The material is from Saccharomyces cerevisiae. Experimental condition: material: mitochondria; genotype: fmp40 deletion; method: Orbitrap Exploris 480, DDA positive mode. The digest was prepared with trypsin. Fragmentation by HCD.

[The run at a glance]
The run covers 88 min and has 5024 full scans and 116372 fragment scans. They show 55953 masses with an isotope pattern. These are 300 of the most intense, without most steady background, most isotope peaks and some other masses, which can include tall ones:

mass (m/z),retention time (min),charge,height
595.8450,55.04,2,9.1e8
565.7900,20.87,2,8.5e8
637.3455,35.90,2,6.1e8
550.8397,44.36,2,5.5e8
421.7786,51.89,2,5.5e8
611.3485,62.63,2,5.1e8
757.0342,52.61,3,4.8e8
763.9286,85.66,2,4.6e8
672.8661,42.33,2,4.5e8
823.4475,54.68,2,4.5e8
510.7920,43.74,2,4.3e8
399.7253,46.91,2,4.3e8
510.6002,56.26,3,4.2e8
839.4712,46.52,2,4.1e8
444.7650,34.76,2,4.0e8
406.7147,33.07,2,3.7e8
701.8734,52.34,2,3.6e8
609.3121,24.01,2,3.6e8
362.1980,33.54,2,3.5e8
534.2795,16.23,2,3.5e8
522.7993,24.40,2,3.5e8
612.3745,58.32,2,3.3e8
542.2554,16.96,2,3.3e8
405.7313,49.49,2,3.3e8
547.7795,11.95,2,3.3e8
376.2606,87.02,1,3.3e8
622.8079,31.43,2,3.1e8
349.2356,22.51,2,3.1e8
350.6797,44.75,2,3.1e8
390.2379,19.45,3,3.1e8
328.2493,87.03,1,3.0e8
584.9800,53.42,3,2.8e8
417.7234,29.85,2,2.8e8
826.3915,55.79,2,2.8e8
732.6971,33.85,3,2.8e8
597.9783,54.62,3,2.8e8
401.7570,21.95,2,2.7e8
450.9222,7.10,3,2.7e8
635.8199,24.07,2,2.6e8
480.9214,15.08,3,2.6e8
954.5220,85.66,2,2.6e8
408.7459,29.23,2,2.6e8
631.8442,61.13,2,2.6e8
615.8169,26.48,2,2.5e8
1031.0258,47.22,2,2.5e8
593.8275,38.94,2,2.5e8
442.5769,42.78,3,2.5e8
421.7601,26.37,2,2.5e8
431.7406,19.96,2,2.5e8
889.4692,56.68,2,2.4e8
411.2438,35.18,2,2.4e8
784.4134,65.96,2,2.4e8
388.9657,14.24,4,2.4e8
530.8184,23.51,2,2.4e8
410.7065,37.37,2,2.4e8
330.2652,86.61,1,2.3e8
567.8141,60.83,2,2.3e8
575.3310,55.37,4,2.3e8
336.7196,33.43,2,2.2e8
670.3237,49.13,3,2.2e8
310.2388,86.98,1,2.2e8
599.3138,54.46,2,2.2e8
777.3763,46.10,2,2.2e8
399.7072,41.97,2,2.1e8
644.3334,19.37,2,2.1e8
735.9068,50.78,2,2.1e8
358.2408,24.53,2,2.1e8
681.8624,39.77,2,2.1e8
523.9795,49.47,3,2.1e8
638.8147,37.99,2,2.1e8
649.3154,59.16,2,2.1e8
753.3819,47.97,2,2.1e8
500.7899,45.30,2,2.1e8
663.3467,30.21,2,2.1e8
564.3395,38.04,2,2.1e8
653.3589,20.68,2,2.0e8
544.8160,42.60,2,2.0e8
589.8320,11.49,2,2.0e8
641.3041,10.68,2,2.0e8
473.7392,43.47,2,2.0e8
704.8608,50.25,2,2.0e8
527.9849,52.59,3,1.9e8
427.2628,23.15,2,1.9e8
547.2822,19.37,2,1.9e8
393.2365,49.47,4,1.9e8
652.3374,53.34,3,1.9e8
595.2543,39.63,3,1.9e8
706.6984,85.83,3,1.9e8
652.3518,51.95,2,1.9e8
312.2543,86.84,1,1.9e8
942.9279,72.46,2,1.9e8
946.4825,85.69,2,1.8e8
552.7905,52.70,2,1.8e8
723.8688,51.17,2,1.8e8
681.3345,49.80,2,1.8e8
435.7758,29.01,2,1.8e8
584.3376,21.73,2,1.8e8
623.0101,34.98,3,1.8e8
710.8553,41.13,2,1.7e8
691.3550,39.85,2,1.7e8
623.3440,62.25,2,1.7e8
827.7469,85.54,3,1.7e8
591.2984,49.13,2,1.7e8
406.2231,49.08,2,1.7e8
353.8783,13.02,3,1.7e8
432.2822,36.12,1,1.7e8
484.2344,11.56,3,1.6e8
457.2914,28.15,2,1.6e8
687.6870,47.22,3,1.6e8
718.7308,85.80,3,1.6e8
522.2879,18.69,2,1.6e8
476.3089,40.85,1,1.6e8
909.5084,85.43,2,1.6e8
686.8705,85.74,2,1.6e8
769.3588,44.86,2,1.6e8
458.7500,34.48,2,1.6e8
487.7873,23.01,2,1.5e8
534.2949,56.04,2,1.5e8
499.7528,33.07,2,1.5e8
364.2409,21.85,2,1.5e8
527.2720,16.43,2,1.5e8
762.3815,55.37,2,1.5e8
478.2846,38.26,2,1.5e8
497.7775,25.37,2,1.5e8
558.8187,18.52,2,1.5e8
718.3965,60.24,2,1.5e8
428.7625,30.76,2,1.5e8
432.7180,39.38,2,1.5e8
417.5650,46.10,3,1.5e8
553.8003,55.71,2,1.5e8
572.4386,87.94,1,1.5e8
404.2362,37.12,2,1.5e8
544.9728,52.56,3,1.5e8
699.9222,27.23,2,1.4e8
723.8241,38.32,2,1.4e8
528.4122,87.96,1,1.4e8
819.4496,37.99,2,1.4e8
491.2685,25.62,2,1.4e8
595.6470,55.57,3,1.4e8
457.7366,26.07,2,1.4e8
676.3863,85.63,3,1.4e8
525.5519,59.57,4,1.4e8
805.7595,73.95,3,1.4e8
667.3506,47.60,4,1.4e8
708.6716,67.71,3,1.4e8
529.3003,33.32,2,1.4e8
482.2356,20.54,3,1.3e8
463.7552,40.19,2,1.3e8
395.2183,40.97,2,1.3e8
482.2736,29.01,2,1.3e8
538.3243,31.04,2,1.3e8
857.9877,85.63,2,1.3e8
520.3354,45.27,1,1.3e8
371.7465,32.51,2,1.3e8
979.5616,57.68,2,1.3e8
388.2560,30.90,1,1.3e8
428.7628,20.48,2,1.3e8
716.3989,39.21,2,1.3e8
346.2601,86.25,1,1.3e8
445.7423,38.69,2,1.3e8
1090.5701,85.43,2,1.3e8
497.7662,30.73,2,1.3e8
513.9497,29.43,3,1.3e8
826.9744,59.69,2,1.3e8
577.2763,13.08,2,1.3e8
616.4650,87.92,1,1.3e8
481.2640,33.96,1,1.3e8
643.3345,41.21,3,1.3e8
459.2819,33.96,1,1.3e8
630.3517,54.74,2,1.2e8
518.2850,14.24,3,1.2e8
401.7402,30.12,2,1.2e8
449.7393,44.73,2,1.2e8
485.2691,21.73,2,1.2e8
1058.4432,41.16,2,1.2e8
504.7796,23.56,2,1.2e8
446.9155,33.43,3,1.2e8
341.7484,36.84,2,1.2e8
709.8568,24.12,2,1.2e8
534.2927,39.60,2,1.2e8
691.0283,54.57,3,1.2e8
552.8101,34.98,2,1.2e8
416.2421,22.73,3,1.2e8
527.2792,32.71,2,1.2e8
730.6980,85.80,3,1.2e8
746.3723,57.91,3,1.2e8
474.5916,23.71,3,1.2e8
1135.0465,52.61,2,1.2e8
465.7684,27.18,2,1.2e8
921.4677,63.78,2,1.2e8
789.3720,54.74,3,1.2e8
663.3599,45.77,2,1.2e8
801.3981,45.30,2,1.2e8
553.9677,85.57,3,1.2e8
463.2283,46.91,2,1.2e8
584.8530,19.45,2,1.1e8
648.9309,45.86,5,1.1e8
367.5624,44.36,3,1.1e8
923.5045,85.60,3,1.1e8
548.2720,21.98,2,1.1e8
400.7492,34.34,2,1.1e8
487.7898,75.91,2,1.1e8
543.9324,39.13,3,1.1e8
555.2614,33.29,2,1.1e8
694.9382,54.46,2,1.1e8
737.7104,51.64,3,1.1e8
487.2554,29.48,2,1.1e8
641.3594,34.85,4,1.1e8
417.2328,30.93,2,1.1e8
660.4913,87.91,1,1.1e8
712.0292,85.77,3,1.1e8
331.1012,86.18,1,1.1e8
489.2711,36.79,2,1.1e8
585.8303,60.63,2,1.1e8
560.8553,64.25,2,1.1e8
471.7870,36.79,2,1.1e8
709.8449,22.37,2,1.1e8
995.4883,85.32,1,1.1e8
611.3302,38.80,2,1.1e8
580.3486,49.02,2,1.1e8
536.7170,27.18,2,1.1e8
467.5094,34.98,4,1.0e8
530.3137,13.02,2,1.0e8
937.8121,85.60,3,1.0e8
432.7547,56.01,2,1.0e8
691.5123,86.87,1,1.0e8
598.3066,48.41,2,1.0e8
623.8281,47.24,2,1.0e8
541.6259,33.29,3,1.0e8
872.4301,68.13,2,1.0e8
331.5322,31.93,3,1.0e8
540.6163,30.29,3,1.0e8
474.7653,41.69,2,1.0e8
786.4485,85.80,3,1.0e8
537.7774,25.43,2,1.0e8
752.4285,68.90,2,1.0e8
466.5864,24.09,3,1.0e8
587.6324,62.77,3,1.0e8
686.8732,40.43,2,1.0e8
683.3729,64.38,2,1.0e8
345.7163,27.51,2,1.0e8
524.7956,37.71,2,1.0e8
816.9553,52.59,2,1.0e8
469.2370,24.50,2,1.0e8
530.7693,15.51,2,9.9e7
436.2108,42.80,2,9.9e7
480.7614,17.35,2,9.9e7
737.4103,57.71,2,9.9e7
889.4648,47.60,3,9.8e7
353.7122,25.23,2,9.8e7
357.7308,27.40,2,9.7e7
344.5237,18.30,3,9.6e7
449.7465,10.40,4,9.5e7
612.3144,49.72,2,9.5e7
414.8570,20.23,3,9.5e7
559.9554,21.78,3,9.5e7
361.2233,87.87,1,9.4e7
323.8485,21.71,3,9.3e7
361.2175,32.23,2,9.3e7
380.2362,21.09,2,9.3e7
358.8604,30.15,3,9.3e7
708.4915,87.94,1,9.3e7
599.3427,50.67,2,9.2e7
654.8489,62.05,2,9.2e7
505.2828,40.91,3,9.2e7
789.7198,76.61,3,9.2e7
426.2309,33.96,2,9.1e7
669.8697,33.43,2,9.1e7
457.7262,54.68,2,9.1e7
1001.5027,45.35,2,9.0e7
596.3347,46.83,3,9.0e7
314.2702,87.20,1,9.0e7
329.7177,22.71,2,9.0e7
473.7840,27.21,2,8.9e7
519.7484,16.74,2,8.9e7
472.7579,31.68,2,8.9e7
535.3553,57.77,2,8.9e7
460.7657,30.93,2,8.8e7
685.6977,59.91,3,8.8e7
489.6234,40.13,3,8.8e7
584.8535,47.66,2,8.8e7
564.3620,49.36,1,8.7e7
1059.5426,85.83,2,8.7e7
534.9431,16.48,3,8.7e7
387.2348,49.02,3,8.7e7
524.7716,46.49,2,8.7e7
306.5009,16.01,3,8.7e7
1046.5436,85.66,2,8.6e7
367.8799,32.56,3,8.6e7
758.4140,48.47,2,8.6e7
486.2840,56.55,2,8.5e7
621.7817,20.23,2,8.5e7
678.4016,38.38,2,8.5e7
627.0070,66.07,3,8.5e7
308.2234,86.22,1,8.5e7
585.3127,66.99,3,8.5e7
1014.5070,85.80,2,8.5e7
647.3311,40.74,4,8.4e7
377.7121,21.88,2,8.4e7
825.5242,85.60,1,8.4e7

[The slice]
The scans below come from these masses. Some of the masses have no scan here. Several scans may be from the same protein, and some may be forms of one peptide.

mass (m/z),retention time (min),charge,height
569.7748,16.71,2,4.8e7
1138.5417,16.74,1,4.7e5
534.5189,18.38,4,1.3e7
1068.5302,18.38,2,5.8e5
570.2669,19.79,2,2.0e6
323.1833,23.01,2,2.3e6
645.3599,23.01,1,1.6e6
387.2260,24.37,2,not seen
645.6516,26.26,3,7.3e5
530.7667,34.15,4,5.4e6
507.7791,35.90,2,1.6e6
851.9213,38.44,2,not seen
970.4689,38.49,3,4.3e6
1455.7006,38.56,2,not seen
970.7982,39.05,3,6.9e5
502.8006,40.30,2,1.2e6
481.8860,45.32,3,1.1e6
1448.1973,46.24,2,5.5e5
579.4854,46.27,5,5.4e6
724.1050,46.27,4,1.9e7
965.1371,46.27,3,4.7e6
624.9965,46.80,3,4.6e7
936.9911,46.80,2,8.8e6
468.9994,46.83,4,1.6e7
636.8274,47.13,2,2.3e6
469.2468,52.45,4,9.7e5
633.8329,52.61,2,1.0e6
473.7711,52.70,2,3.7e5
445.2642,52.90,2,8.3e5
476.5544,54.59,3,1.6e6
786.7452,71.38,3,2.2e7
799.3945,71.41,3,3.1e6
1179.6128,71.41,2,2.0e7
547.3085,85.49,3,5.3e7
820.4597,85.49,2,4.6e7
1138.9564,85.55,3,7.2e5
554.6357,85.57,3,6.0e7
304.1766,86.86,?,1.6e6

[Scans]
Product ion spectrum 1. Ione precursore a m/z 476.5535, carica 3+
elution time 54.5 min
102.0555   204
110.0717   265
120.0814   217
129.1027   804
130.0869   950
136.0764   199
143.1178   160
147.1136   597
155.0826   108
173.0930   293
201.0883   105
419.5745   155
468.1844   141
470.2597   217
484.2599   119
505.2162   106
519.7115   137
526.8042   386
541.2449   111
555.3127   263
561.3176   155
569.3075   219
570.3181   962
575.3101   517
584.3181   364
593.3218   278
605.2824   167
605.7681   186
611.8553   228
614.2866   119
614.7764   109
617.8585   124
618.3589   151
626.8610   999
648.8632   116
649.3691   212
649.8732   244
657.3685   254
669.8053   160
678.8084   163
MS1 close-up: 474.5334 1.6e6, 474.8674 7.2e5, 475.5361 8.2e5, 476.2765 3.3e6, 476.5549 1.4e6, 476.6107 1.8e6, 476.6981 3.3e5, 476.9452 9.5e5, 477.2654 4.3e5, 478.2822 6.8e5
Marked peaks: none made
Peptide: no peptide assigned

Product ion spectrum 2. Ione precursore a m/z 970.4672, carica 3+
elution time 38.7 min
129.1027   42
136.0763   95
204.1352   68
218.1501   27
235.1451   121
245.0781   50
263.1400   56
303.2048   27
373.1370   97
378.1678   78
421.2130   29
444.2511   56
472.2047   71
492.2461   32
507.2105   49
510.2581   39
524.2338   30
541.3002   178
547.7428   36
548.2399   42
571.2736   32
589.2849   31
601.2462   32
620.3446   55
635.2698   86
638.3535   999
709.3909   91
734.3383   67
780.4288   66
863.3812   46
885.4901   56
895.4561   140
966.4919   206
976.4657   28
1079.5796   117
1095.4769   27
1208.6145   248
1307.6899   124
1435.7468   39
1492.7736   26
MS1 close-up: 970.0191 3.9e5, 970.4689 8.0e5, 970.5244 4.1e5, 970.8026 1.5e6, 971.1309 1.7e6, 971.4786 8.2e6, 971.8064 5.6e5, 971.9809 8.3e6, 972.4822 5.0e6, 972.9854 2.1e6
Marked peaks:
imm Y: 136.0763
b5-H2O: 472.2047
y2: 204.1352
y8: 885.4901
b10²⁺ iso1: 548.2399
y1-H2O: 129.1027
b10²⁺: 547.7428
b6-H2O: 571.2736
b6: 589.2849
y3: 303.2048
Peptide: TGHGHVNYNNIPSVM(ox)YSHPEVAWVGK, low, 60% or none of these, low, 40%
Source protein: Dihydrolipoyl dehydrogenase, mitochondrial (LPD1, P09624), if the peptide is right

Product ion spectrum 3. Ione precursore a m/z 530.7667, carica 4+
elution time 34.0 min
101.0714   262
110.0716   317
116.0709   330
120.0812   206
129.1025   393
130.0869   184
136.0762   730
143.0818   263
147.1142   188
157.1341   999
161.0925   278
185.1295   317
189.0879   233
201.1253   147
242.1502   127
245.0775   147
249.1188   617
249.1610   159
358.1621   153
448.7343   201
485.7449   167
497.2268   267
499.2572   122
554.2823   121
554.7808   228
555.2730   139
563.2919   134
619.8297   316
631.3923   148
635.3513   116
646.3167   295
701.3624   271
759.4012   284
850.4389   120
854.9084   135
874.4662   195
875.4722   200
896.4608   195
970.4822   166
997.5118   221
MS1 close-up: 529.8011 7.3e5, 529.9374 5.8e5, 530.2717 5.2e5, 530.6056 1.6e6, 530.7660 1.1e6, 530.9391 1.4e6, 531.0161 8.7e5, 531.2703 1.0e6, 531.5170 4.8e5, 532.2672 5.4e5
Marked peaks:
a2: 157.1341
y1-H2O: 129.1025
b2: 185.1295
imm H: 110.0716
imm Q: 101.0714
imm F: 120.0812
y1: 147.1142
y1-NH3: 130.0869
y14²⁺: 854.9084
Peptide: ALLNN(deam)SHLFHQMHTEAQK, very low, 20% or ALLN(deam)NSHLFHQMHTEAQK, very low, 10% or none of these, medium, 70%
Positional isomers that this scan does not fully resolve.
Source protein: Dihydrolipoyl dehydrogenase, mitochondrial (LPD1, P09624), if the peptide is right

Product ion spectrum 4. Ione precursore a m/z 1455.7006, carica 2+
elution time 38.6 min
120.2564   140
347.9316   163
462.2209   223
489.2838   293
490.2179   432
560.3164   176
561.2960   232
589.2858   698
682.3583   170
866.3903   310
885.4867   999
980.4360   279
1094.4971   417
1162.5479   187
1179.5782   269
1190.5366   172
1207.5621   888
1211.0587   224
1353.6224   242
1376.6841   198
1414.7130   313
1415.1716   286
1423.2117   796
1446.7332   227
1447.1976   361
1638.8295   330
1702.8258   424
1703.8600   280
Marked peaks:
y8: 885.4867
b11: 1207.5621
b6: 589.2858
b5: 490.2179
y15: 1702.8258
y15-CH4SO: 1638.8295
b8: 866.3903
y4: 489.2838
b9: 980.4360
b24²⁺: 1353.6224
b22²⁺: 1211.0587
a5: 462.2209
y5: 560.3164
b11-NH3: 1190.5366
int. PEVAWV: 682.3583
Peptide: TGHGHVNYNNIPSVM(ox)YSHPEVAWVGK as its M+1 isotope, fairly high, 90%
Source protein: Dihydrolipoyl dehydrogenase, mitochondrial (LPD1, P09624)

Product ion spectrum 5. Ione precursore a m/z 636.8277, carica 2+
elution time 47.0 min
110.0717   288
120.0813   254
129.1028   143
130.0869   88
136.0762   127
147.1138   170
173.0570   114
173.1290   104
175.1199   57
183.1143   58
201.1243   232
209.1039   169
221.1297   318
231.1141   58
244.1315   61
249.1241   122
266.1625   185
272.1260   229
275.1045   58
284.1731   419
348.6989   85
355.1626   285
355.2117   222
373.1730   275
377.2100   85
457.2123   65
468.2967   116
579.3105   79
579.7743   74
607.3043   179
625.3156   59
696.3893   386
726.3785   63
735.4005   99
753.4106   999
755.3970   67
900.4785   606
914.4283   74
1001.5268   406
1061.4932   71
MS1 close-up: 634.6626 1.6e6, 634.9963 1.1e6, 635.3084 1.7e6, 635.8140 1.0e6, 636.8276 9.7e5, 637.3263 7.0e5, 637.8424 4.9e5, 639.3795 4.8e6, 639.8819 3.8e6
Marked peaks:
y7: 753.4106
y8: 900.4785
y2: 284.1731
y9: 1001.5268
y6: 696.3893
int. TF-CO: 221.1297
imm H: 110.0717
b4-H2O: 355.1626
b4: 373.1730
imm F: 120.0813
int. VT: 201.1243
b3: 272.1260
y3: 355.2117
y2-H2O: 266.1625
y1: 147.1138
int. AH: 209.1039
y1-H2O: 129.1028
int. TF: 249.1241
y4: 468.2967
b2: 173.0570
int. VT-CO: 173.1290
y1-NH3: 130.0869
y6²⁺: 348.6989
y7²⁺: 377.2100
a3: 244.1315
int. TF-H2O: 231.1141
int. VT-H2O: 183.1143
Peptide: GDVTFGPMLAHK, high, 99%
Source protein: Dihydrolipoyl dehydrogenase, mitochondrial (LPD1, P09624)

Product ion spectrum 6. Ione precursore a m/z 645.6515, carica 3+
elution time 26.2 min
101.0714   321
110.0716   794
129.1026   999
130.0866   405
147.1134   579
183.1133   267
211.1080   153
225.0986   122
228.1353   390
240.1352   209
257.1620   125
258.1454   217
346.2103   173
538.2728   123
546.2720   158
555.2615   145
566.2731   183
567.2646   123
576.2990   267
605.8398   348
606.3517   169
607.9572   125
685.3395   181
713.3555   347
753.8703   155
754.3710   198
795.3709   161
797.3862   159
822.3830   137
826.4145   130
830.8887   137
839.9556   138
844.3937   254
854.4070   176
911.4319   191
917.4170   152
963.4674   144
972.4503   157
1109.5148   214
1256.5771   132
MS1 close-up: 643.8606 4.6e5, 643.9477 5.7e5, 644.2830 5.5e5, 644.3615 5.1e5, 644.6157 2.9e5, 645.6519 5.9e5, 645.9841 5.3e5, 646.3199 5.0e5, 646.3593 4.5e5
Marked peaks:
y1-H2O: 129.1026
imm H: 110.0716
y1: 147.1134
y1-NH3: 130.0866
b2: 228.1353
y6: 713.3555
imm Q: 101.0714
y5: 576.2990
y7: 844.3937
y2-NH3: 258.1454
y9: 1109.5148
y12²⁺ iso1: 754.3710
y15²⁺: 911.4319
b5: 566.2731
y11²⁺: 685.3395
y14²⁺: 854.4070
y3: 346.2103
b13²⁺: 795.3709
y13²⁺: 797.3862
b9²⁺: 546.2720
y8: 972.4503
y12²⁺: 753.8703
b2-NH3: 211.1080
y9²⁺: 555.2615
b8: 963.4674
b14²⁺: 830.8887
b14-NH3²⁺: 822.3830
y10: 1256.5771
b7: 826.4145
y15³⁺: 607.9572
y2-H2O: 257.1620
a5: 538.2728
int. SH: 225.0986
Peptide: LNNSHLFHQMHTEAQK, high, 99%
Source protein: Dihydrolipoyl dehydrogenase, mitochondrial (LPD1, P09624)

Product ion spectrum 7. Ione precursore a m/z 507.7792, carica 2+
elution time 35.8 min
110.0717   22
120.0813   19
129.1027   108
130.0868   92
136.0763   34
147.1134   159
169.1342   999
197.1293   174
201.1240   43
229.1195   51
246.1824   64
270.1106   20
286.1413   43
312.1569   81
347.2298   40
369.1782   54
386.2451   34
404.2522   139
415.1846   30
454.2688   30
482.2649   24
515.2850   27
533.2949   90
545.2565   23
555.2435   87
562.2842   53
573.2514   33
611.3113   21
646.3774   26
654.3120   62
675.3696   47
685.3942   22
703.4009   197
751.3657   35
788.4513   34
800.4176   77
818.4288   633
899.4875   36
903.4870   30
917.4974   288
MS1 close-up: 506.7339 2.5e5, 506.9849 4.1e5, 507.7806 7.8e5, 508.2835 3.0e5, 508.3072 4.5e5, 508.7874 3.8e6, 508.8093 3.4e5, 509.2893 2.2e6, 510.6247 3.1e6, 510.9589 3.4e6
Marked peaks:
a2: 169.1342
y8: 818.4288
y9: 917.4974
y7: 703.4009
b2: 197.1293
y1: 147.1134
y4: 404.2522
y1-H2O: 129.1027
y1-NH3: 130.0868
y5: 533.2949
b3: 312.1569
y8-H2O: 800.4176
y2: 246.1824
b4: 369.1782
int. DGL: 286.1413
int. TV: 201.1240
y3: 347.2298
y9-H2O: 899.4875
b8-H2O: 751.3657
y4-H2O: 386.2451
int. DGLE: 415.1846
a5: 454.2688
y5-H2O: 515.2850
y6: 646.3774
b5: 482.2649
y7-H2O: 685.3942
b6: 611.3113
Peptide: PVDGLEGTVK, high, 99%
Source protein: Dihydrolipoyl dehydrogenase, mitochondrial (LPD1, P09624)

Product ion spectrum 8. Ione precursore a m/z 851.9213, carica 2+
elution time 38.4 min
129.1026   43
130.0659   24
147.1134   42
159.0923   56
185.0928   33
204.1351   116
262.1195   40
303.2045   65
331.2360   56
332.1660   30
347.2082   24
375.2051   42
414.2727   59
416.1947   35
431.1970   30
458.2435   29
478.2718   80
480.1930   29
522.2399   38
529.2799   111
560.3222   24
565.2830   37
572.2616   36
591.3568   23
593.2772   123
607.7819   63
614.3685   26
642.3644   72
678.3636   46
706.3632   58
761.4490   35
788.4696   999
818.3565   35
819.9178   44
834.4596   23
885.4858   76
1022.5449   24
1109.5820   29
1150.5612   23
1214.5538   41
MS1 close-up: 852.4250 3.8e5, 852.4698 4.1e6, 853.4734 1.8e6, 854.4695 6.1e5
Marked peaks:
y2: 204.1351
y8: 885.4858
y6-NH3: 642.3644
y3: 303.2045
b11²⁺: 607.7819
imm W: 159.0923
parent-CH4SO²⁺: 819.9178
y1-H2O: 129.1026
y1: 147.1134
b11: 1214.5538
b10²⁺: 572.2616
b7: 818.3565
b2: 185.0928
b4: 431.1970
y10: 1109.5820
y9: 1022.5449
y5: 560.3222
b11-CH4SO: 1150.5612
Peptide: PSVM(ox)YSHPEVAWVGK, high, 99%
Source protein: Dihydrolipoyl dehydrogenase, mitochondrial (LPD1, P09624)

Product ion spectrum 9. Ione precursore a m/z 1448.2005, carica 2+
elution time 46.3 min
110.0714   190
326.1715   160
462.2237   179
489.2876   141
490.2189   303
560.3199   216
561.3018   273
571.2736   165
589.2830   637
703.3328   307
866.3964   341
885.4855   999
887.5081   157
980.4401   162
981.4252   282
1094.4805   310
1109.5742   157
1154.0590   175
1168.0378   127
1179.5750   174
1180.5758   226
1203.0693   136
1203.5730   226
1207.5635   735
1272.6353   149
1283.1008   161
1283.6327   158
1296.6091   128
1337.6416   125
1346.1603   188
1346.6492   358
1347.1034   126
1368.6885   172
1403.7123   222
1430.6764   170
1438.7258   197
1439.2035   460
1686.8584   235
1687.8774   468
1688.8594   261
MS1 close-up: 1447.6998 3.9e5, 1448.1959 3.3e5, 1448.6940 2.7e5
Marked peaks:
y8: 885.4855
b11: 1207.5635
b6: 589.2830
b8: 866.3964
b10: 1094.4805
b7: 703.3328
b5: 490.2189
y15: 1686.8584
b22²⁺ iso1: 1203.5730
a11 iso1: 1180.5758
y12: 1403.7123
y5: 560.3199
imm H: 110.0714
a5: 462.2237
a11: 1179.5750
b6-H2O: 571.2736
b9: 980.4401
int. PEV: 326.1715
y10: 1109.5742
y11: 1272.6353
y4: 489.2876
b22²⁺: 1203.0693
Peptide: TGHGHVNYNNIPSVMYSHPEVAWVGK as its M+2 isotope, fairly high, 90%
Source protein: Dihydrolipoyl dehydrogenase, mitochondrial (LPD1, P09624)

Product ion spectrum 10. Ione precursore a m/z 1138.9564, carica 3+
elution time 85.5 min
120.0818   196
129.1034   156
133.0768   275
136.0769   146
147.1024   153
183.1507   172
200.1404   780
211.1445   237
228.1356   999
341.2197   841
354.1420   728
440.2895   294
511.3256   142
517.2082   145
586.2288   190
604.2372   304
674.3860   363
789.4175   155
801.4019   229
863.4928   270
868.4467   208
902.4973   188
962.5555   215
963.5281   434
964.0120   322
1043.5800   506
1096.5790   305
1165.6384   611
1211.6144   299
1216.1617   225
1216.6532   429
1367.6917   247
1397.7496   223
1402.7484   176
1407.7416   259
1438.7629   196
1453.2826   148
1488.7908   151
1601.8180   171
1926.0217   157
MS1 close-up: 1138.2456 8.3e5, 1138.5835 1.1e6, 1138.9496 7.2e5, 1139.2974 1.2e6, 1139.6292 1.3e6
Marked peaks:
b2: 228.1356
b3: 341.2197
a2: 200.1404
y22²⁺: 1165.6384
y20²⁺: 1043.5800
y23²⁺ iso1: 1216.6532
b4: 440.2895
y9: 863.4928
y23²⁺: 1216.1617
y10: 962.5555
b9-NH3: 868.4467
imm F: 120.0818
y1-H2O: 129.1034
b5: 511.3256
Peptide: NIIVATGSEVTPFPGIEIDEEKIVSSTGALSLK, fairly high, 90%
Source protein: Dihydrolipoyl dehydrogenase, mitochondrial (LPD1, P09624)

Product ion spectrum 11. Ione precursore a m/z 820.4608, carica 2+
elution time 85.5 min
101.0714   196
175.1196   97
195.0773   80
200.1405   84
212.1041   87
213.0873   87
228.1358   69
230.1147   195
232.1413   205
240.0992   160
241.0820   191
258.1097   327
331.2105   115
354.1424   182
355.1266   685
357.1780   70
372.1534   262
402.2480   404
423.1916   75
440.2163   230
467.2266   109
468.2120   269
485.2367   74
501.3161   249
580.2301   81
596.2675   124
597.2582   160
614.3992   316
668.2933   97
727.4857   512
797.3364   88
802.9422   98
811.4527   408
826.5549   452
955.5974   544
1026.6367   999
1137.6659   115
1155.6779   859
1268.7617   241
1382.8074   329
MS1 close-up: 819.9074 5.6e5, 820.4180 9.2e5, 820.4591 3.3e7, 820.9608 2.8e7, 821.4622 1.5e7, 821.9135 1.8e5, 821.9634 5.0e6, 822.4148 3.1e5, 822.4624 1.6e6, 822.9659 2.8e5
Marked peaks:
y10: 1026.6367
y11: 1155.6779
b3-NH3: 355.1266
y9: 955.5974
y7: 727.4857
y8: 826.5549
parent-H2O²⁺: 811.4527
y4: 402.2480
y13: 1382.8074
b2: 258.1097
y6: 614.3992
b4-NH3: 468.2120
b3: 372.1534
y5: 501.3161
y12: 1268.7617
y2: 232.1413
a1: 101.0714
a2: 230.1147
b2-NH3: 241.0820
b3-H2O: 354.1424
b2-H2O: 240.0992
b5-NH3: 597.2582
b5-H2O: 596.2675
y3: 331.2105
y11-H2O: 1137.6659
b4-H2O: 467.2266
y1: 175.1196
b6-NH3: 668.2933
b7-NH3: 797.3364
int. NL-CO: 200.1405
b4: 485.2367
int. ENL: 357.1780
int. NL: 228.1358
Peptide: QENLEAEVLLVAVGR, high, 99%
Source protein: Dihydrolipoyl dehydrogenase, mitochondrial (LPD1, P09624)

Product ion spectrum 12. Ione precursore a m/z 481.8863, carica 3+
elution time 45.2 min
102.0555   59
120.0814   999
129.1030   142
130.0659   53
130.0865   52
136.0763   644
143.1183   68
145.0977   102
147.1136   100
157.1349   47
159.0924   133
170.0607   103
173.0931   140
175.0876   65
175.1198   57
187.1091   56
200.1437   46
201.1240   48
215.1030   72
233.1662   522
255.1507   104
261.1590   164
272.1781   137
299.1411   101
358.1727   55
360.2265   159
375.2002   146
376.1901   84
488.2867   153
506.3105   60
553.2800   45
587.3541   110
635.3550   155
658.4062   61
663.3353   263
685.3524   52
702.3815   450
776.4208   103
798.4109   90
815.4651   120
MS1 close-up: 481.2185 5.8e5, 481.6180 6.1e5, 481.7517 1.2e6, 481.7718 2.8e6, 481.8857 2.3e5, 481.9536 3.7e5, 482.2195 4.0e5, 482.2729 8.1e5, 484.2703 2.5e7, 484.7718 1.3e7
Marked peaks:
y5: 635.3550
y1-H2O: 129.1030
a2: 173.0931
y1: 147.1136
imm E: 102.0555
y1-NH3: 130.0865
Peptide: AEEEGIAAVEM(ox)LK, carrying a calcium ion in place of two protons (+37.947 Da) at an undetermined site, very low, 35% or none of these, medium, 65%
Source protein: Dihydrolipoyl dehydrogenase, mitochondrial (LPD1, P09624), if the peptide is right

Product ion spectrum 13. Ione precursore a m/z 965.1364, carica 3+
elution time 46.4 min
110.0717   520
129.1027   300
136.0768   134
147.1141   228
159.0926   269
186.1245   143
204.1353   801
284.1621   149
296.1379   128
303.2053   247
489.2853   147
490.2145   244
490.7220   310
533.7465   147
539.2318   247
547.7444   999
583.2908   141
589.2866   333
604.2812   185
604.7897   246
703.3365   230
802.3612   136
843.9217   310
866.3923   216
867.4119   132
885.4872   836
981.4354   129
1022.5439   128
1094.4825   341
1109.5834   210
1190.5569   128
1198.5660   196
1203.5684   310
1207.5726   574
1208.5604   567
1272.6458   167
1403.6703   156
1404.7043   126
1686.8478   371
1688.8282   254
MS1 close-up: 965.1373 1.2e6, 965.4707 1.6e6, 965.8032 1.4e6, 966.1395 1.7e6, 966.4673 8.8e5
Against scan 8, this peptide measures about 1190.56 Da heavier. The peaks in common include scan 8's y1, y2, y3, y8, y9 and y10.
Marked peaks:
b10²⁺: 547.7444
y8: 885.4872
y2: 204.1353
b11: 1207.5726
imm H: 110.0717
y15: 1686.8478
b10: 1094.4825
b6: 589.2866
b9²⁺: 490.7220
y15²⁺: 843.9217
y1-H2O: 129.1027
imm W: 159.0926
y3: 303.2053
b10-NH3²⁺: 539.2318
b5: 490.2145
b7: 703.3365
y1: 147.1141
b8: 866.3923
y10: 1109.5834
b11²⁺: 604.2812
y11: 1272.6458
y12: 1403.6703
int. PSV: 284.1621
y4: 489.2853
y2-H2O: 186.1245
int. PEVAW: 583.2908
imm Y: 136.0768
b3: 296.1379
y9: 1022.5439
b11-NH3: 1190.5569
Peptide: TGHGHVNYNNIPSVMYSHPEVAWVGK, high, 99%
Source protein: Dihydrolipoyl dehydrogenase, mitochondrial (LPD1, P09624)

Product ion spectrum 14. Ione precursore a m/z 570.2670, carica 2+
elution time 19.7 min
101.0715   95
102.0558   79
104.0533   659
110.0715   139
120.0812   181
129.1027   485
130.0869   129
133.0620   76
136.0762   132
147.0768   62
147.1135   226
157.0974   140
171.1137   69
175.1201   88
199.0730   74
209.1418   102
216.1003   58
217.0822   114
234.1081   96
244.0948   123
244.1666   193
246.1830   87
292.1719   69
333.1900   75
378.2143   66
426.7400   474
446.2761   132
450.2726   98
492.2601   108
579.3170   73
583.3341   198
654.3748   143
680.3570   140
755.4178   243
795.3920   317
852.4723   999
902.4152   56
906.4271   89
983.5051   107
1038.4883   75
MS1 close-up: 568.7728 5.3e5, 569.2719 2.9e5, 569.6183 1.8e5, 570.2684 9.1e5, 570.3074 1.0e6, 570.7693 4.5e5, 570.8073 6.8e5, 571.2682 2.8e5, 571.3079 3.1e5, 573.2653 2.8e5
Marked peaks:
y1-H2O: 129.1027
y7: 795.3920
y1: 147.1135
imm F: 120.0812
y6: 680.3570
y1-NH3: 130.0869
b2: 217.0822
y4: 450.2726
imm Q: 101.0715
y8-NH3: 906.4271
y2: 246.1830
imm E: 102.0558
y9: 1038.4883
b2-H2O: 199.0730
y5: 579.3170
Peptide: TN(deam)QDTEGFVK, fairly high, 95%
Source protein: Dihydrolipoyl dehydrogenase, mitochondrial (LPD1, P09624)

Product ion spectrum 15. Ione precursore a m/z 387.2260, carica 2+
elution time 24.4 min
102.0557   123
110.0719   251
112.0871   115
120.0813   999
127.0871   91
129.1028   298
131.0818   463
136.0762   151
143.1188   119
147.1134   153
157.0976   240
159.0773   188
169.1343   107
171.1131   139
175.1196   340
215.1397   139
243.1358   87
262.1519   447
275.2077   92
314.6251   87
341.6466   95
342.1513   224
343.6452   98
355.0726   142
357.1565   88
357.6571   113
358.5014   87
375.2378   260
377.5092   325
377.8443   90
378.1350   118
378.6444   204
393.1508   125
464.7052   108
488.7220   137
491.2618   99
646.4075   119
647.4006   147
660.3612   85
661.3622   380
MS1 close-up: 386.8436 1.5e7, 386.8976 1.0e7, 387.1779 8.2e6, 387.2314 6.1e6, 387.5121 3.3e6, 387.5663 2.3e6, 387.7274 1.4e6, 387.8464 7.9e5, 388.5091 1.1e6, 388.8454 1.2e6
Marked peaks:
y1-H2O: 129.1028
y1: 147.1134
b2: 171.1131
imm E: 102.0557
a2: 143.1188
y6: 660.3612
Peptide: IGLEVDK, very low, 35% or none of these, medium, 65%
Source protein: Dihydrolipoyl dehydrogenase, mitochondrial (LPD1, P09624), if the peptide is right

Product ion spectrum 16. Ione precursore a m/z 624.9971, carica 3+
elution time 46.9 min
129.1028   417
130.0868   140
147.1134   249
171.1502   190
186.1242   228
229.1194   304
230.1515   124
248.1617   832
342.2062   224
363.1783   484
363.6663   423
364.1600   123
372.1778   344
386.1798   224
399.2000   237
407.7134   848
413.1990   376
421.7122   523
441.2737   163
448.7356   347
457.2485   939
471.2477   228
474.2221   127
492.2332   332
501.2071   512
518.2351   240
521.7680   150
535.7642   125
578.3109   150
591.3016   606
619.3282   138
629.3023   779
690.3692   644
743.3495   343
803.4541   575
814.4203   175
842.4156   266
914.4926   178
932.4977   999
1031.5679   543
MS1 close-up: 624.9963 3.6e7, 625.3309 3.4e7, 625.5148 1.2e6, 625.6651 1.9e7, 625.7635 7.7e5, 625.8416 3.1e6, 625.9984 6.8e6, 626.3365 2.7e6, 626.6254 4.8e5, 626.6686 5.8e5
Marked peaks:
y8: 932.4977
y2: 248.1617
b5: 629.3023
y6: 690.3692
y5: 591.3016
y7: 803.4541
y9: 1031.5679
b7²⁺: 421.7122
b4: 501.2071
b6-NH3²⁺: 363.6663
y1-H2O: 129.1028
b7-NH3²⁺: 413.1990
b6²⁺: 372.1778
b6: 743.3495
y4: 492.2332
int. VE: 229.1194
b7: 842.4156
y1: 147.1134
b8²⁺: 471.2477
b3: 386.1798
int. VEI: 342.2062
y8-H2O: 914.4926
a7: 814.4203
int. VVEI: 441.2737
y1-NH3: 130.0868
y4-H2O: 474.2221
b9²⁺: 535.7642
y2-H2O: 230.1515
Peptide: RNDDKNVVEIVVEDTK, high, 99%
Source protein: Dihydrolipoyl dehydrogenase, mitochondrial (LPD1, P09624)

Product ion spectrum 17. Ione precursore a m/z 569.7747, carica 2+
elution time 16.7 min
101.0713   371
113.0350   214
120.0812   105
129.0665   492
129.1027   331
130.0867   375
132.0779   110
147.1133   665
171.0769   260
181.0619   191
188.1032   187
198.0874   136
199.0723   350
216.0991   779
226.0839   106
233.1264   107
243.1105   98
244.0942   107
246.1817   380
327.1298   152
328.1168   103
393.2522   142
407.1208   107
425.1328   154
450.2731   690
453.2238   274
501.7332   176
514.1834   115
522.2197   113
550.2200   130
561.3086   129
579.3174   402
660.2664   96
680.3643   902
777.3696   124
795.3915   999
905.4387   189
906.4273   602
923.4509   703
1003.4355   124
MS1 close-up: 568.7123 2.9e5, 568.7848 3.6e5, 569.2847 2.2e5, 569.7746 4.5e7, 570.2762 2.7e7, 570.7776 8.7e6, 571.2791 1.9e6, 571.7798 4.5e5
Relative to scan 14, this peptide measures about 0.98 Da lighter. The peaks in common include that scan's y1, y2, y4, y5, y6 and y7. Moved by the same mass: scan 14's b2 to 216.0991.
Marked peaks:
y7: 795.3915
y6: 680.3643
b2: 216.0991
y8: 923.4509
y4: 450.2731
y1: 147.1133
y8-NH3: 906.4273
y5: 579.3174
y2: 246.1817
y1-NH3: 130.0867
imm Q: 101.0713
b2-NH3: 199.0723
y1-H2O: 129.1027
y8-H2O²⁺: 453.2238
y8-H2O: 905.4387
a2: 188.1032
b3-NH3: 327.1298
y3: 393.2522
b2-H2O: 198.0874
y5-H2O: 561.3086
int. QD: 244.0942
imm F: 120.0812
int. NQ: 243.1105
Peptide: TNQDTEGFVK, high, 99%
Source protein: Dihydrolipoyl dehydrogenase, mitochondrial (LPD1, P09624)

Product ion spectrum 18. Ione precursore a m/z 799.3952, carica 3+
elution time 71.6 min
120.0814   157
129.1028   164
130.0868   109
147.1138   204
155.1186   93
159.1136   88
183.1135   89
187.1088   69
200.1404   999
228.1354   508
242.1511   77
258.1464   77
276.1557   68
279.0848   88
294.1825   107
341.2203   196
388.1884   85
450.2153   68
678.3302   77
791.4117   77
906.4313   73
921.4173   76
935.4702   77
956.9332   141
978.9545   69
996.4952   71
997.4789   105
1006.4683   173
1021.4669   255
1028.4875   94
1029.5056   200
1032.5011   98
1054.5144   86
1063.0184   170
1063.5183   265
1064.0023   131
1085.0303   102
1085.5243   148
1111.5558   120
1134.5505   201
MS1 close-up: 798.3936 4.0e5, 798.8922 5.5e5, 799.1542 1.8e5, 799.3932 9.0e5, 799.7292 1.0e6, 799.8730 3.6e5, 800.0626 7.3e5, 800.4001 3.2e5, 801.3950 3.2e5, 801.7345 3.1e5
Marked peaks:
a2: 200.1404
b2: 228.1354
y1: 147.1138
y9: 1029.5056
b3: 341.2203
y1-H2O: 129.1028
imm F: 120.0814
y20²⁺ iso1: 1085.5243
y1-NH3: 130.0868
y20²⁺: 1085.0303
y19²⁺: 1028.4875
y2-H2O: 258.1464
y18²⁺: 978.9545
y2: 276.1557
Peptide: NIIVATGSEVTPFPGIEIDEEK with a calcium ion in place of two protons (+37.947 Da) (unlocalised), low, 40% or none of these, low, 60%
Source protein: Dihydrolipoyl dehydrogenase, mitochondrial (LPD1, P09624), if the peptide is right

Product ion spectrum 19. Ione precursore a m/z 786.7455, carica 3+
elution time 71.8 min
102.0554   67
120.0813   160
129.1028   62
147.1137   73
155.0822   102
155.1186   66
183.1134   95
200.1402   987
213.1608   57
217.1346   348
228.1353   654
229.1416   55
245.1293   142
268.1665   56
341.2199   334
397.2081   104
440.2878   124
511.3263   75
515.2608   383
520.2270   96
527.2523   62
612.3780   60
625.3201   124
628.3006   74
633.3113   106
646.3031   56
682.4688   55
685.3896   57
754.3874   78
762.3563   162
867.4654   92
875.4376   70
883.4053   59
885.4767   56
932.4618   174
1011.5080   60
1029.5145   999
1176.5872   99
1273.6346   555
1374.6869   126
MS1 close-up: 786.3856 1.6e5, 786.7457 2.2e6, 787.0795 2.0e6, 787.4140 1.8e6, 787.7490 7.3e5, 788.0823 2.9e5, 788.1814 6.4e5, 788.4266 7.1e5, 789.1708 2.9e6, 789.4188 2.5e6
Against scan 10, this peptide measures about 1056.63 Da lighter. Shared peaks include scan 10's b2, b3, b4 and b5. Moved by the same mass, divided by the ion's charge: that scan's y20²⁺ to 515.2608 (y9²⁺ here).
Marked peaks:
y9: 1029.5145
a2: 200.1402
b2: 228.1353
y11: 1273.6346
y9²⁺: 515.2608
int. PF-CO: 217.1346
b3: 341.2199
y8: 932.4618
y6: 762.3563
imm F: 120.0813
int. PF: 245.1293
y12: 1374.6869
b4: 440.2878
int. PGIEID: 625.3201
y5: 633.3113
int. PGIE: 397.2081
int. PG: 155.0822
y10: 1176.5872
y4: 520.2270
b9-H2O: 867.4654
b5: 511.3263
y1: 147.1137
y7: 875.4376
imm E: 102.0554
y1-H2O: 129.1028
b6: 612.3780
y9-H2O: 1011.5080
int. IV: 213.1608
int. PGI: 268.1665
b9: 885.4767
Peptide: NIIVATGSEVTPFPGIEIDEEK, high, 99%
Source protein: Dihydrolipoyl dehydrogenase, mitochondrial (LPD1, P09624)

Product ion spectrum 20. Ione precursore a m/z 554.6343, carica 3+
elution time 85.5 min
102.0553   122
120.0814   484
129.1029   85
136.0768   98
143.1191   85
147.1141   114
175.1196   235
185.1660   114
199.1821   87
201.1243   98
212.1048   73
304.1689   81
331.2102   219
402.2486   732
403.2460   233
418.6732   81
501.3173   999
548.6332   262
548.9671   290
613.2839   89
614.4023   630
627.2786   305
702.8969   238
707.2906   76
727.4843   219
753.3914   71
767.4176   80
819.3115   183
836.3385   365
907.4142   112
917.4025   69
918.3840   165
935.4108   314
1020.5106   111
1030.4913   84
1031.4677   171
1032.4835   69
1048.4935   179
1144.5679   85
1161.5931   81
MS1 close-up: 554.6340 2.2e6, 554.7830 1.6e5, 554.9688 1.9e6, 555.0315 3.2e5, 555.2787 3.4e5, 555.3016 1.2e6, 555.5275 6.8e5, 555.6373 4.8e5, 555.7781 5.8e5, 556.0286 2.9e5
Compared with scan 11, the neutral mass is about 21.97 Da heavier. Shared peaks include that scan's y1, y3, y4, y5, y6 and y7.
Marked peaks:
y5: 501.3173
y4: 402.2486
y6: 614.4023
b7: 836.3385
b8: 935.4108
parent-H2O³⁺ iso1: 548.9671
parent-H2O³⁺: 548.6332
y13²⁺: 702.8969
y1: 175.1196
y7: 727.4843
y3: 331.2102
b7-NH3: 819.3115
b9: 1048.4935
b9-NH3: 1031.4677
b8-NH3: 918.3840
imm E: 102.0553
a8: 907.4142
b9-H2O: 1030.4913
b10: 1161.5931
y14²⁺: 767.4176
b6: 707.2906
b8-H2O: 917.4025
Peptide: QENLEAEVLLVAVGR, carrying a sodium ion in place of a proton (+21.982 Da) at an undetermined site, fairly high, 90%
Source protein: Dihydrolipoyl dehydrogenase, mitochondrial (LPD1, P09624)

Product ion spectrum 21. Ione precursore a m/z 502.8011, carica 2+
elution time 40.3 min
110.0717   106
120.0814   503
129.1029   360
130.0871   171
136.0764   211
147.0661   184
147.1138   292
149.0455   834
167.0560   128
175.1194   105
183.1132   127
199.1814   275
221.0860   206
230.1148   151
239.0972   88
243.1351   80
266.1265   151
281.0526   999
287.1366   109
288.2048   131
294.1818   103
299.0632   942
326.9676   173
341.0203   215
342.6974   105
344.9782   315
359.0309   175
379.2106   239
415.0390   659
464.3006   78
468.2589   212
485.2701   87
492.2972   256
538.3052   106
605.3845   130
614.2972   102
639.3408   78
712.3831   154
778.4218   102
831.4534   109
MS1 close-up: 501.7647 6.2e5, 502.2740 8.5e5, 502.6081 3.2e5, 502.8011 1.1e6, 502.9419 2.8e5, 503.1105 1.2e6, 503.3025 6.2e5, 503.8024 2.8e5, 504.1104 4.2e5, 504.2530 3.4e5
Marked peaks:
a2: 199.1814
b5: 492.2972
y2: 230.1148
b6: 605.3845
y3: 287.1366
imm H: 110.0717
b6-H2O²⁺: 294.1818
y8: 778.4218
a5: 464.3006
Peptide: ILGAHIIGPN, medium, 75% or none of these, very low, 25%
Source protein: Dihydrolipoyl dehydrogenase, mitochondrial (LPD1, P09624), if the peptide is right

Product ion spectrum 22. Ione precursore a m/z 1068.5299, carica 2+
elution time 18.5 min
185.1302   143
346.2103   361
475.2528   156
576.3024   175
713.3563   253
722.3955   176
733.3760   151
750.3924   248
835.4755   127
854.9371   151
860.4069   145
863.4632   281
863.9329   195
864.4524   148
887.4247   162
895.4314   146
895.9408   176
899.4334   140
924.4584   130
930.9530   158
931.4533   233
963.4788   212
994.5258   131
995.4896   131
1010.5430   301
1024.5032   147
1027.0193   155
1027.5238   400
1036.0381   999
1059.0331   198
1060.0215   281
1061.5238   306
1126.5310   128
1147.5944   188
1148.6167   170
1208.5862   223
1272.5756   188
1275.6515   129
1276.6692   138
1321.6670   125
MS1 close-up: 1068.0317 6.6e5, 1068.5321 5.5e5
Marked peaks:
parent-CH4SO²⁺: 1036.0381
y3: 346.2103
b9: 1010.5430
b8: 863.4632
y6: 713.3563
b7: 750.3924
b16²⁺ iso1: 931.4533
y10-CH4SO: 1208.5862
parent-H2O²⁺: 1059.0331
b10: 1147.5944
y10: 1272.5756
b15²⁺ iso1: 895.9408
a7: 722.3955
y5: 576.3024
b16²⁺: 930.9530
y4: 475.2528
b7-NH3: 733.3760
b15²⁺: 895.4314
y7: 860.4069
b2: 185.1302
y8-CH4SO: 924.4584
b11: 1275.6515
y11-CH4SO: 1321.6670
Peptide: ALLNNSHLFHQM(ox)HTEAQK as its M+1 isotope, high, 99%
Source protein: Dihydrolipoyl dehydrogenase, mitochondrial (LPD1, P09624)

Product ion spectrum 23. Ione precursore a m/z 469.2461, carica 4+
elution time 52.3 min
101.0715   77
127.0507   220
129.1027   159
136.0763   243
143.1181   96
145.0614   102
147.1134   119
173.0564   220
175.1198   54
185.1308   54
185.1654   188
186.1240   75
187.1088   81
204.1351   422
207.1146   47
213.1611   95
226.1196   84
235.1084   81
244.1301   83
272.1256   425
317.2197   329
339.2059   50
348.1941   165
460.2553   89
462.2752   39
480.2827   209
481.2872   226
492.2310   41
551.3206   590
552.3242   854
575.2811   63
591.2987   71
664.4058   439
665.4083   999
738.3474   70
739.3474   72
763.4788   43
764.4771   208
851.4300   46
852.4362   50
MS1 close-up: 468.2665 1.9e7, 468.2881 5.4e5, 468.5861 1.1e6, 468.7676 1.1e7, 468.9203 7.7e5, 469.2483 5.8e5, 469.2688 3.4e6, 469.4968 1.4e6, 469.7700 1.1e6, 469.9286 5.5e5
Marked peaks:
y1-H2O: 129.1027
y1: 147.1134
y5: 591.2987
y4: 492.2310
Peptide: RNDDKN(deam)VVEIVVEDTK, very low, 15% or RN(deam)DDKNVVEIVVEDTK, very low, 15% or none of these, medium, 70%
Positional isomers that this scan does not fully resolve.
Source protein: Dihydrolipoyl dehydrogenase, mitochondrial (LPD1, P09624), if the peptide is right

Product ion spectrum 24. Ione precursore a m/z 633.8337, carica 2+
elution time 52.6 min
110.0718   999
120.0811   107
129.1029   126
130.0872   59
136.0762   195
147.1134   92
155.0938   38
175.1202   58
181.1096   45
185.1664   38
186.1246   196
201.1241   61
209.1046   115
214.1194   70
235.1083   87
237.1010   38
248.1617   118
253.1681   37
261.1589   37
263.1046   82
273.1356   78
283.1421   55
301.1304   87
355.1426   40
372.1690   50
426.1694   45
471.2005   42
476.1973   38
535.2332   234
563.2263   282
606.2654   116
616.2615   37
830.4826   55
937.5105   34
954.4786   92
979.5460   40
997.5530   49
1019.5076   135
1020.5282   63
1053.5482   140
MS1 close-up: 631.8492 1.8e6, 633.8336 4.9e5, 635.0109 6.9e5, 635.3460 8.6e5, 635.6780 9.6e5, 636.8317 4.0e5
Marked peaks:
a2: 186.1246
y9: 1053.5482
b9: 1019.5076
y1-H2O: 129.1029
y2: 248.1617
y1: 147.1134
y8: 954.4786
b2: 214.1194
y1-NH3: 130.0872
Peptide: NVVEIVVEDTK with a sodium ion in place of a proton (+21.982 Da); the site is not settled, low, 40% or none of these, low, 60%
Source protein: Dihydrolipoyl dehydrogenase, mitochondrial (LPD1, P09624), if the peptide is right

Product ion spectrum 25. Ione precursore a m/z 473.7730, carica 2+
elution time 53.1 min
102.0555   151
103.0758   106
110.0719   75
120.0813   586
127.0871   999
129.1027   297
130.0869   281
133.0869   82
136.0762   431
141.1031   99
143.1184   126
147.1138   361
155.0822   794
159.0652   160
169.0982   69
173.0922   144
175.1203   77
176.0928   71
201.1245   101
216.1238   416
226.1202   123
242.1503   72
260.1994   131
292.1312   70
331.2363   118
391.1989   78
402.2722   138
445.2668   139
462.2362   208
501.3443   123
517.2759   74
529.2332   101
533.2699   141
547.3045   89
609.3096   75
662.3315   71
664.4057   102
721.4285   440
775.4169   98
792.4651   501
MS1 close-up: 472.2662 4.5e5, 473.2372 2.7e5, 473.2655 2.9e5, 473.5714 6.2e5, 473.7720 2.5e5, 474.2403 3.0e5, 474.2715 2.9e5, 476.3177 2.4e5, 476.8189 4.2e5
Marked peaks:
a2: 127.0871
b2: 155.0822
y8: 792.4651
y7: 721.4285
imm Y: 136.0762
y1: 147.1138
y1-H2O: 129.1027
y1-NH3: 130.0869
y9²⁺: 445.2668
y4: 402.2722
y2: 260.1994
y5: 501.3443
b3: 226.1202
y3: 331.2363
y6: 664.4057
int. PA-CO: 141.1031
int. AGYV: 391.1989
int. VAA: 242.1503
int. AGY: 292.1312
int. PA: 169.0982
Peptide: GPAGYVAAIK, high, 99%
Source protein: Dihydrolipoyl dehydrogenase, mitochondrial (LPD1, P09624)

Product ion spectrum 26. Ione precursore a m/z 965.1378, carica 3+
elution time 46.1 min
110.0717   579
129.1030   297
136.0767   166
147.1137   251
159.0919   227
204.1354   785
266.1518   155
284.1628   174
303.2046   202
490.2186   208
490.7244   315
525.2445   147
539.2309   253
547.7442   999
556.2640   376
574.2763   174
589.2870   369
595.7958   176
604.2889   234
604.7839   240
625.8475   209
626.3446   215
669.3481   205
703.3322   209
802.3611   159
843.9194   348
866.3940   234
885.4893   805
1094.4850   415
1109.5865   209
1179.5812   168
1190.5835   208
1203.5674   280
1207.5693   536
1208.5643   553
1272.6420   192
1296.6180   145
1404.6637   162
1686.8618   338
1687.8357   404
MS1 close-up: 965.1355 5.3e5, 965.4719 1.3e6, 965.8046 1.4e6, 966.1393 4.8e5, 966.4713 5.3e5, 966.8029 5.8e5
Same precursor as scan 13 and at about the same time. Shared peaks include scan 13's b11²⁺, y1, y2, y3, y8, y10, y11 and y15²⁺.
Marked peaks:
b10²⁺: 547.7442
y8: 885.4893
y2: 204.1354
imm H: 110.0717
b11 iso1: 1208.5643
b11: 1207.5693
b10: 1094.4850
b6: 589.2870
y15²⁺: 843.9194
b9²⁺: 490.7244
y1-H2O: 129.1030
b10-NH3²⁺: 539.2309
y1: 147.1137
b11²⁺: 604.2889
b8: 866.3940
imm W: 159.0919
b7: 703.3322
y10: 1109.5865
b5: 490.2186
y3: 303.2046
y11: 1272.6420
int. PSV: 284.1628
imm Y: 136.0767
int. PSV-H2O: 266.1518
Peptide: TGHGHVNYNNIPSVMYSHPEVAWVGK, high, 99%
Source protein: Dihydrolipoyl dehydrogenase, mitochondrial (LPD1, P09624)

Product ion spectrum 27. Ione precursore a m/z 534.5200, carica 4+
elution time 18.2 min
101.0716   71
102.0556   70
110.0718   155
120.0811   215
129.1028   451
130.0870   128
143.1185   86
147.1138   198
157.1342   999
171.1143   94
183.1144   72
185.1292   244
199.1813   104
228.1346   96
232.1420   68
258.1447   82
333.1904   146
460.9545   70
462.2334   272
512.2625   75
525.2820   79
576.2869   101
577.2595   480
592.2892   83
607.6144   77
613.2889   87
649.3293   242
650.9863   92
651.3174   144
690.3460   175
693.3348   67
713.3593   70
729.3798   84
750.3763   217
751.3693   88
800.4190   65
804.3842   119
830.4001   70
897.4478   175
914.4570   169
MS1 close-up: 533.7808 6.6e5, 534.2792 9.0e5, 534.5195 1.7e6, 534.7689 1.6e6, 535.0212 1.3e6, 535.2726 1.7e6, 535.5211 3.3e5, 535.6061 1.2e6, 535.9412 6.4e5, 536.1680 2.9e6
Marked peaks:
a2: 157.1342
y1-H2O: 129.1028
b2: 185.1292
y1: 147.1138
imm H: 110.0718
y16³⁺ iso1: 651.3174
y1-NH3: 130.0870
y16³⁺: 650.9863
y15³⁺: 613.2889
y2-NH3: 258.1447
imm Q: 101.0716
imm E: 102.0556
y6: 713.3593
y11²⁺: 693.3348
Peptide: ALLNNSHLYHQMHTEAQK, low, 55% or ALLNNSHLFHQM(ox)HTEAQK, very low, 30%
More than one peptide fits the precursor and some of the fragments.
Probable second peptide in the scan: VAFTGSTATGR, 2+, precursor 534.28. Ions: b2 171.1143, y2 232.1420, y3 333.1904, y7 649.3293, y8 750.3763, y9 897.4478

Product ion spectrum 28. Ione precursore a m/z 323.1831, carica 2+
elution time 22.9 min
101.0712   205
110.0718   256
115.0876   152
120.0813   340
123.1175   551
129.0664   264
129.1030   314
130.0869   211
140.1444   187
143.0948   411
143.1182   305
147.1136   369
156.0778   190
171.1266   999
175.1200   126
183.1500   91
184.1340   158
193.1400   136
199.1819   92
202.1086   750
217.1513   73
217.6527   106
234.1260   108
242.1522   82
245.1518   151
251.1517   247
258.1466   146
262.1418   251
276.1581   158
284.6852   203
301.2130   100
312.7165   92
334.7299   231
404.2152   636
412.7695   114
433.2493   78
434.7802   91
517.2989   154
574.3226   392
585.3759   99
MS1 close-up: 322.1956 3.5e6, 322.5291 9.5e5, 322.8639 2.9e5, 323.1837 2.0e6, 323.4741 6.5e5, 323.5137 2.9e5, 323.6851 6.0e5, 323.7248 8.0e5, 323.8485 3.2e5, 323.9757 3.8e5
Marked peaks:
y4: 404.2152
y6: 574.3226
y1: 147.1136
y1-H2O: 129.1030
b2: 129.0664
y1-NH3: 130.0869
a2: 101.0712
y2: 276.1581
y5: 517.2989
y2-H2O: 258.1466
b3: 242.1522
Peptide: AGLGAEK, high, 98%
Source protein: Dihydrolipoyl dehydrogenase, mitochondrial (LPD1, P09624)

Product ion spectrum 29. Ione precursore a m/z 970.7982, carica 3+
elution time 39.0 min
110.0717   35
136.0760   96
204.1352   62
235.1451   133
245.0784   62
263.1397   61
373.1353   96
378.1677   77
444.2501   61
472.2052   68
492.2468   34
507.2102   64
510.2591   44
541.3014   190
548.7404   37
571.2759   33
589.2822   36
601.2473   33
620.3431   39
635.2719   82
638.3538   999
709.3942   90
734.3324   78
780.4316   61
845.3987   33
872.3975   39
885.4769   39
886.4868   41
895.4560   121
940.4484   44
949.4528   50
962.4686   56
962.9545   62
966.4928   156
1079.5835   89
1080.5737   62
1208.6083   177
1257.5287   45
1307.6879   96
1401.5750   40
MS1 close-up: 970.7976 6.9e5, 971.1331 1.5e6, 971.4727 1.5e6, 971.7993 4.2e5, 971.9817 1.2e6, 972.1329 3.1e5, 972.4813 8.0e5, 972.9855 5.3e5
Marked peaks:
imm Y: 136.0760
b5-H2O: 472.2052
y2: 204.1352
y8 iso1: 886.4868
y8: 885.4769
b6: 589.2822
imm H: 110.0717
b6-H2O: 571.2759
Peptide: TGHGHVNYNN(deam)IPSVM(ox)YSHPEVAWVGK, very low, 20% or TGHGHVNYN(deam)NIPSVM(ox)YSHPEVAWVGK, very low, 20% or TGHGHVN(deam)YNNIPSVM(ox)YSHPEVAWVGK, very low, 10% or none of these, low, 50%
Positional isomers that this scan does not fully resolve.
Source protein: Dihydrolipoyl dehydrogenase, mitochondrial (LPD1, P09624), if the peptide is right

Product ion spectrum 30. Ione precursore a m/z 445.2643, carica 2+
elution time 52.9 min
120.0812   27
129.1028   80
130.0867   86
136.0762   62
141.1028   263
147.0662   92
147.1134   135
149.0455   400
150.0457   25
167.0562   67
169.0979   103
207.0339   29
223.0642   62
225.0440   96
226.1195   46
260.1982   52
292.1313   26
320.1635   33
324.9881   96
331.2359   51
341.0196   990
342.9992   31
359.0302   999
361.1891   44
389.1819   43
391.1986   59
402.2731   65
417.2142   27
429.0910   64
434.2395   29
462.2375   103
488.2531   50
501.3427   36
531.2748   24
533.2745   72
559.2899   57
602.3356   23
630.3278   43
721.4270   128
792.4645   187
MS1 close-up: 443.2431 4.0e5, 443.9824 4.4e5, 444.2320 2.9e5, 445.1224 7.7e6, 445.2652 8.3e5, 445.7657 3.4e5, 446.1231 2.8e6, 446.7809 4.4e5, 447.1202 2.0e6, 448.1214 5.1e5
Relative to scan 25, the neutral mass is about 57.02 Da lighter. The peaks in common include that scan's y1, y2, y3, y4, y5, y7 and y8. Shifted by that mass: scan 25's b3 to 169.0979 (b2 here).
Marked peaks:
a2: 141.1028
y8: 792.4645
y1: 147.1134
y7: 721.4270
b2: 169.0979
y1-NH3: 130.0867
y1-H2O: 129.1028
y4: 402.2731
imm Y: 136.0762
int. AGYV: 391.1986
b6: 559.2899
y2: 260.1982
y3: 331.2359
b5: 488.2531
b3: 226.1195
a4: 361.1891
b4: 389.1819
b7: 630.3278
y5: 501.3427
int. GYV: 320.1635
int. AGY: 292.1313
a7: 602.3356
Peptide: PAGYVAAIK, high, 99%
Source protein: Dihydrolipoyl dehydrogenase, mitochondrial (LPD1, P09624)

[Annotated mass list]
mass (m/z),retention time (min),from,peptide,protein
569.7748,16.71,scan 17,TNQDTEGFVK,LPD1
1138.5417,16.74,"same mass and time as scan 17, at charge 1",TNQDTEGFVK,LPD1
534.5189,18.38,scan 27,ALLNNSHLYHQMHTEAQK (uncertain),-
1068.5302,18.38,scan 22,ALLNNSHLFHQM(ox)HTEAQK as its M+1 isotope,LPD1
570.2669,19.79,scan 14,TN(deam)QDTEGFVK,LPD1
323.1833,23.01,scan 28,AGLGAEK,LPD1
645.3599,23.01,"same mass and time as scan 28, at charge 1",AGLGAEK,LPD1
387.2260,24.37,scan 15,IGLEVDK (only a guess),"LPD1, if the peptide is right"
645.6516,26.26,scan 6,LNNSHLFHQMHTEAQK,LPD1
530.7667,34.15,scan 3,ALLNN(deam)SHLFHQMHTEAQK (only a guess),"LPD1, if the peptide is right"
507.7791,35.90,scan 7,PVDGLEGTVK,LPD1
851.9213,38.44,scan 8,PSVM(ox)YSHPEVAWVGK,LPD1
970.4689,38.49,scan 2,TGHGHVNYNNIPSVM(ox)YSHPEVAWVGK (uncertain),"LPD1, if the peptide is right"
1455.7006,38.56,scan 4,TGHGHVNYNNIPSVM(ox)YSHPEVAWVGK as its M+1 isotope,LPD1
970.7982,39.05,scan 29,TGHGHVNYNN(deam)IPSVM(ox)YSHPEVAWVGK (only a guess),"LPD1, if the peptide is right"
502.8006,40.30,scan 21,ILGAHIIGPN (uncertain),"LPD1, if the peptide is right"
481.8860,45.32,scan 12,"AEEEGIAAVEM(ox)LK and a calcium ion in place of two protons (+37.947 Da), position not fixed by the fragments (only a guess)","LPD1, if the peptide is right"
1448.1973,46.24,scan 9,TGHGHVNYNNIPSVMYSHPEVAWVGK as its M+2 isotope,LPD1
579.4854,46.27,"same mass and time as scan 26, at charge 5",TGHGHVNYNNIPSVMYSHPEVAWVGK,LPD1
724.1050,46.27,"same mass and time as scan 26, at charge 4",TGHGHVNYNNIPSVMYSHPEVAWVGK,LPD1
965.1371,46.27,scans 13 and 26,TGHGHVNYNNIPSVMYSHPEVAWVGK,LPD1
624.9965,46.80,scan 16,RNDDKNVVEIVVEDTK,LPD1
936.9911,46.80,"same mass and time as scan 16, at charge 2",RNDDKNVVEIVVEDTK,LPD1
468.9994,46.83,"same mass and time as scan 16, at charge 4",RNDDKNVVEIVVEDTK,LPD1
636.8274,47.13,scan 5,GDVTFGPMLAHK,LPD1
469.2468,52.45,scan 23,RNDDKN(deam)VVEIVVEDTK (only a guess),"LPD1, if the peptide is right"
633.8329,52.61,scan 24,NVVEIVVEDTK with a sodium ion in place of a proton (+21.982 Da) (unlocalised) (only a guess),"LPD1, if the peptide is right"
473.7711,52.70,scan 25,GPAGYVAAIK,LPD1
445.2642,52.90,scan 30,PAGYVAAIK,LPD1
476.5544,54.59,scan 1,unknown,-
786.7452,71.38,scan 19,NIIVATGSEVTPFPGIEIDEEK,LPD1
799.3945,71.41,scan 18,"NIIVATGSEVTPFPGIEIDEEK, carrying a calcium ion in place of two protons (+37.947 Da) at an undetermined site (only a guess)","LPD1, if the peptide is right"
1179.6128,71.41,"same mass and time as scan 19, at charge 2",NIIVATGSEVTPFPGIEIDEEK,LPD1
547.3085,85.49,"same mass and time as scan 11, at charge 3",QENLEAEVLLVAVGR,LPD1
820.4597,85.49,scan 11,QENLEAEVLLVAVGR,LPD1
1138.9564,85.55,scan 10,NIIVATGSEVTPFPGIEIDEEKIVSSTGALSLK,LPD1
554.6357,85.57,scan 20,"QENLEAEVLLVAVGR and a sodium ion in place of a proton (+21.982 Da), position not fixed by the fragments",LPD1
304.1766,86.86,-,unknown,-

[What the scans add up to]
- Scans 4, 5, 6, 7, 8, 9, 10, 11, 13, 14, 16, 17, 19, 20, 22, 25, 26, 28 and 30: 14 peptides of Dihydrolipoyl dehydrogenase, mitochondrial (LPD1, P09624). These scans cover residues 35-44, 75-92, 151-160, 169-201, 273-288, 292-306, 311-317, 345-356, 370-395 and 422-431 of its 499 residues. Scans 2, 3, 12, 15, 18, 21, 23, 24 and 29 may belong here too.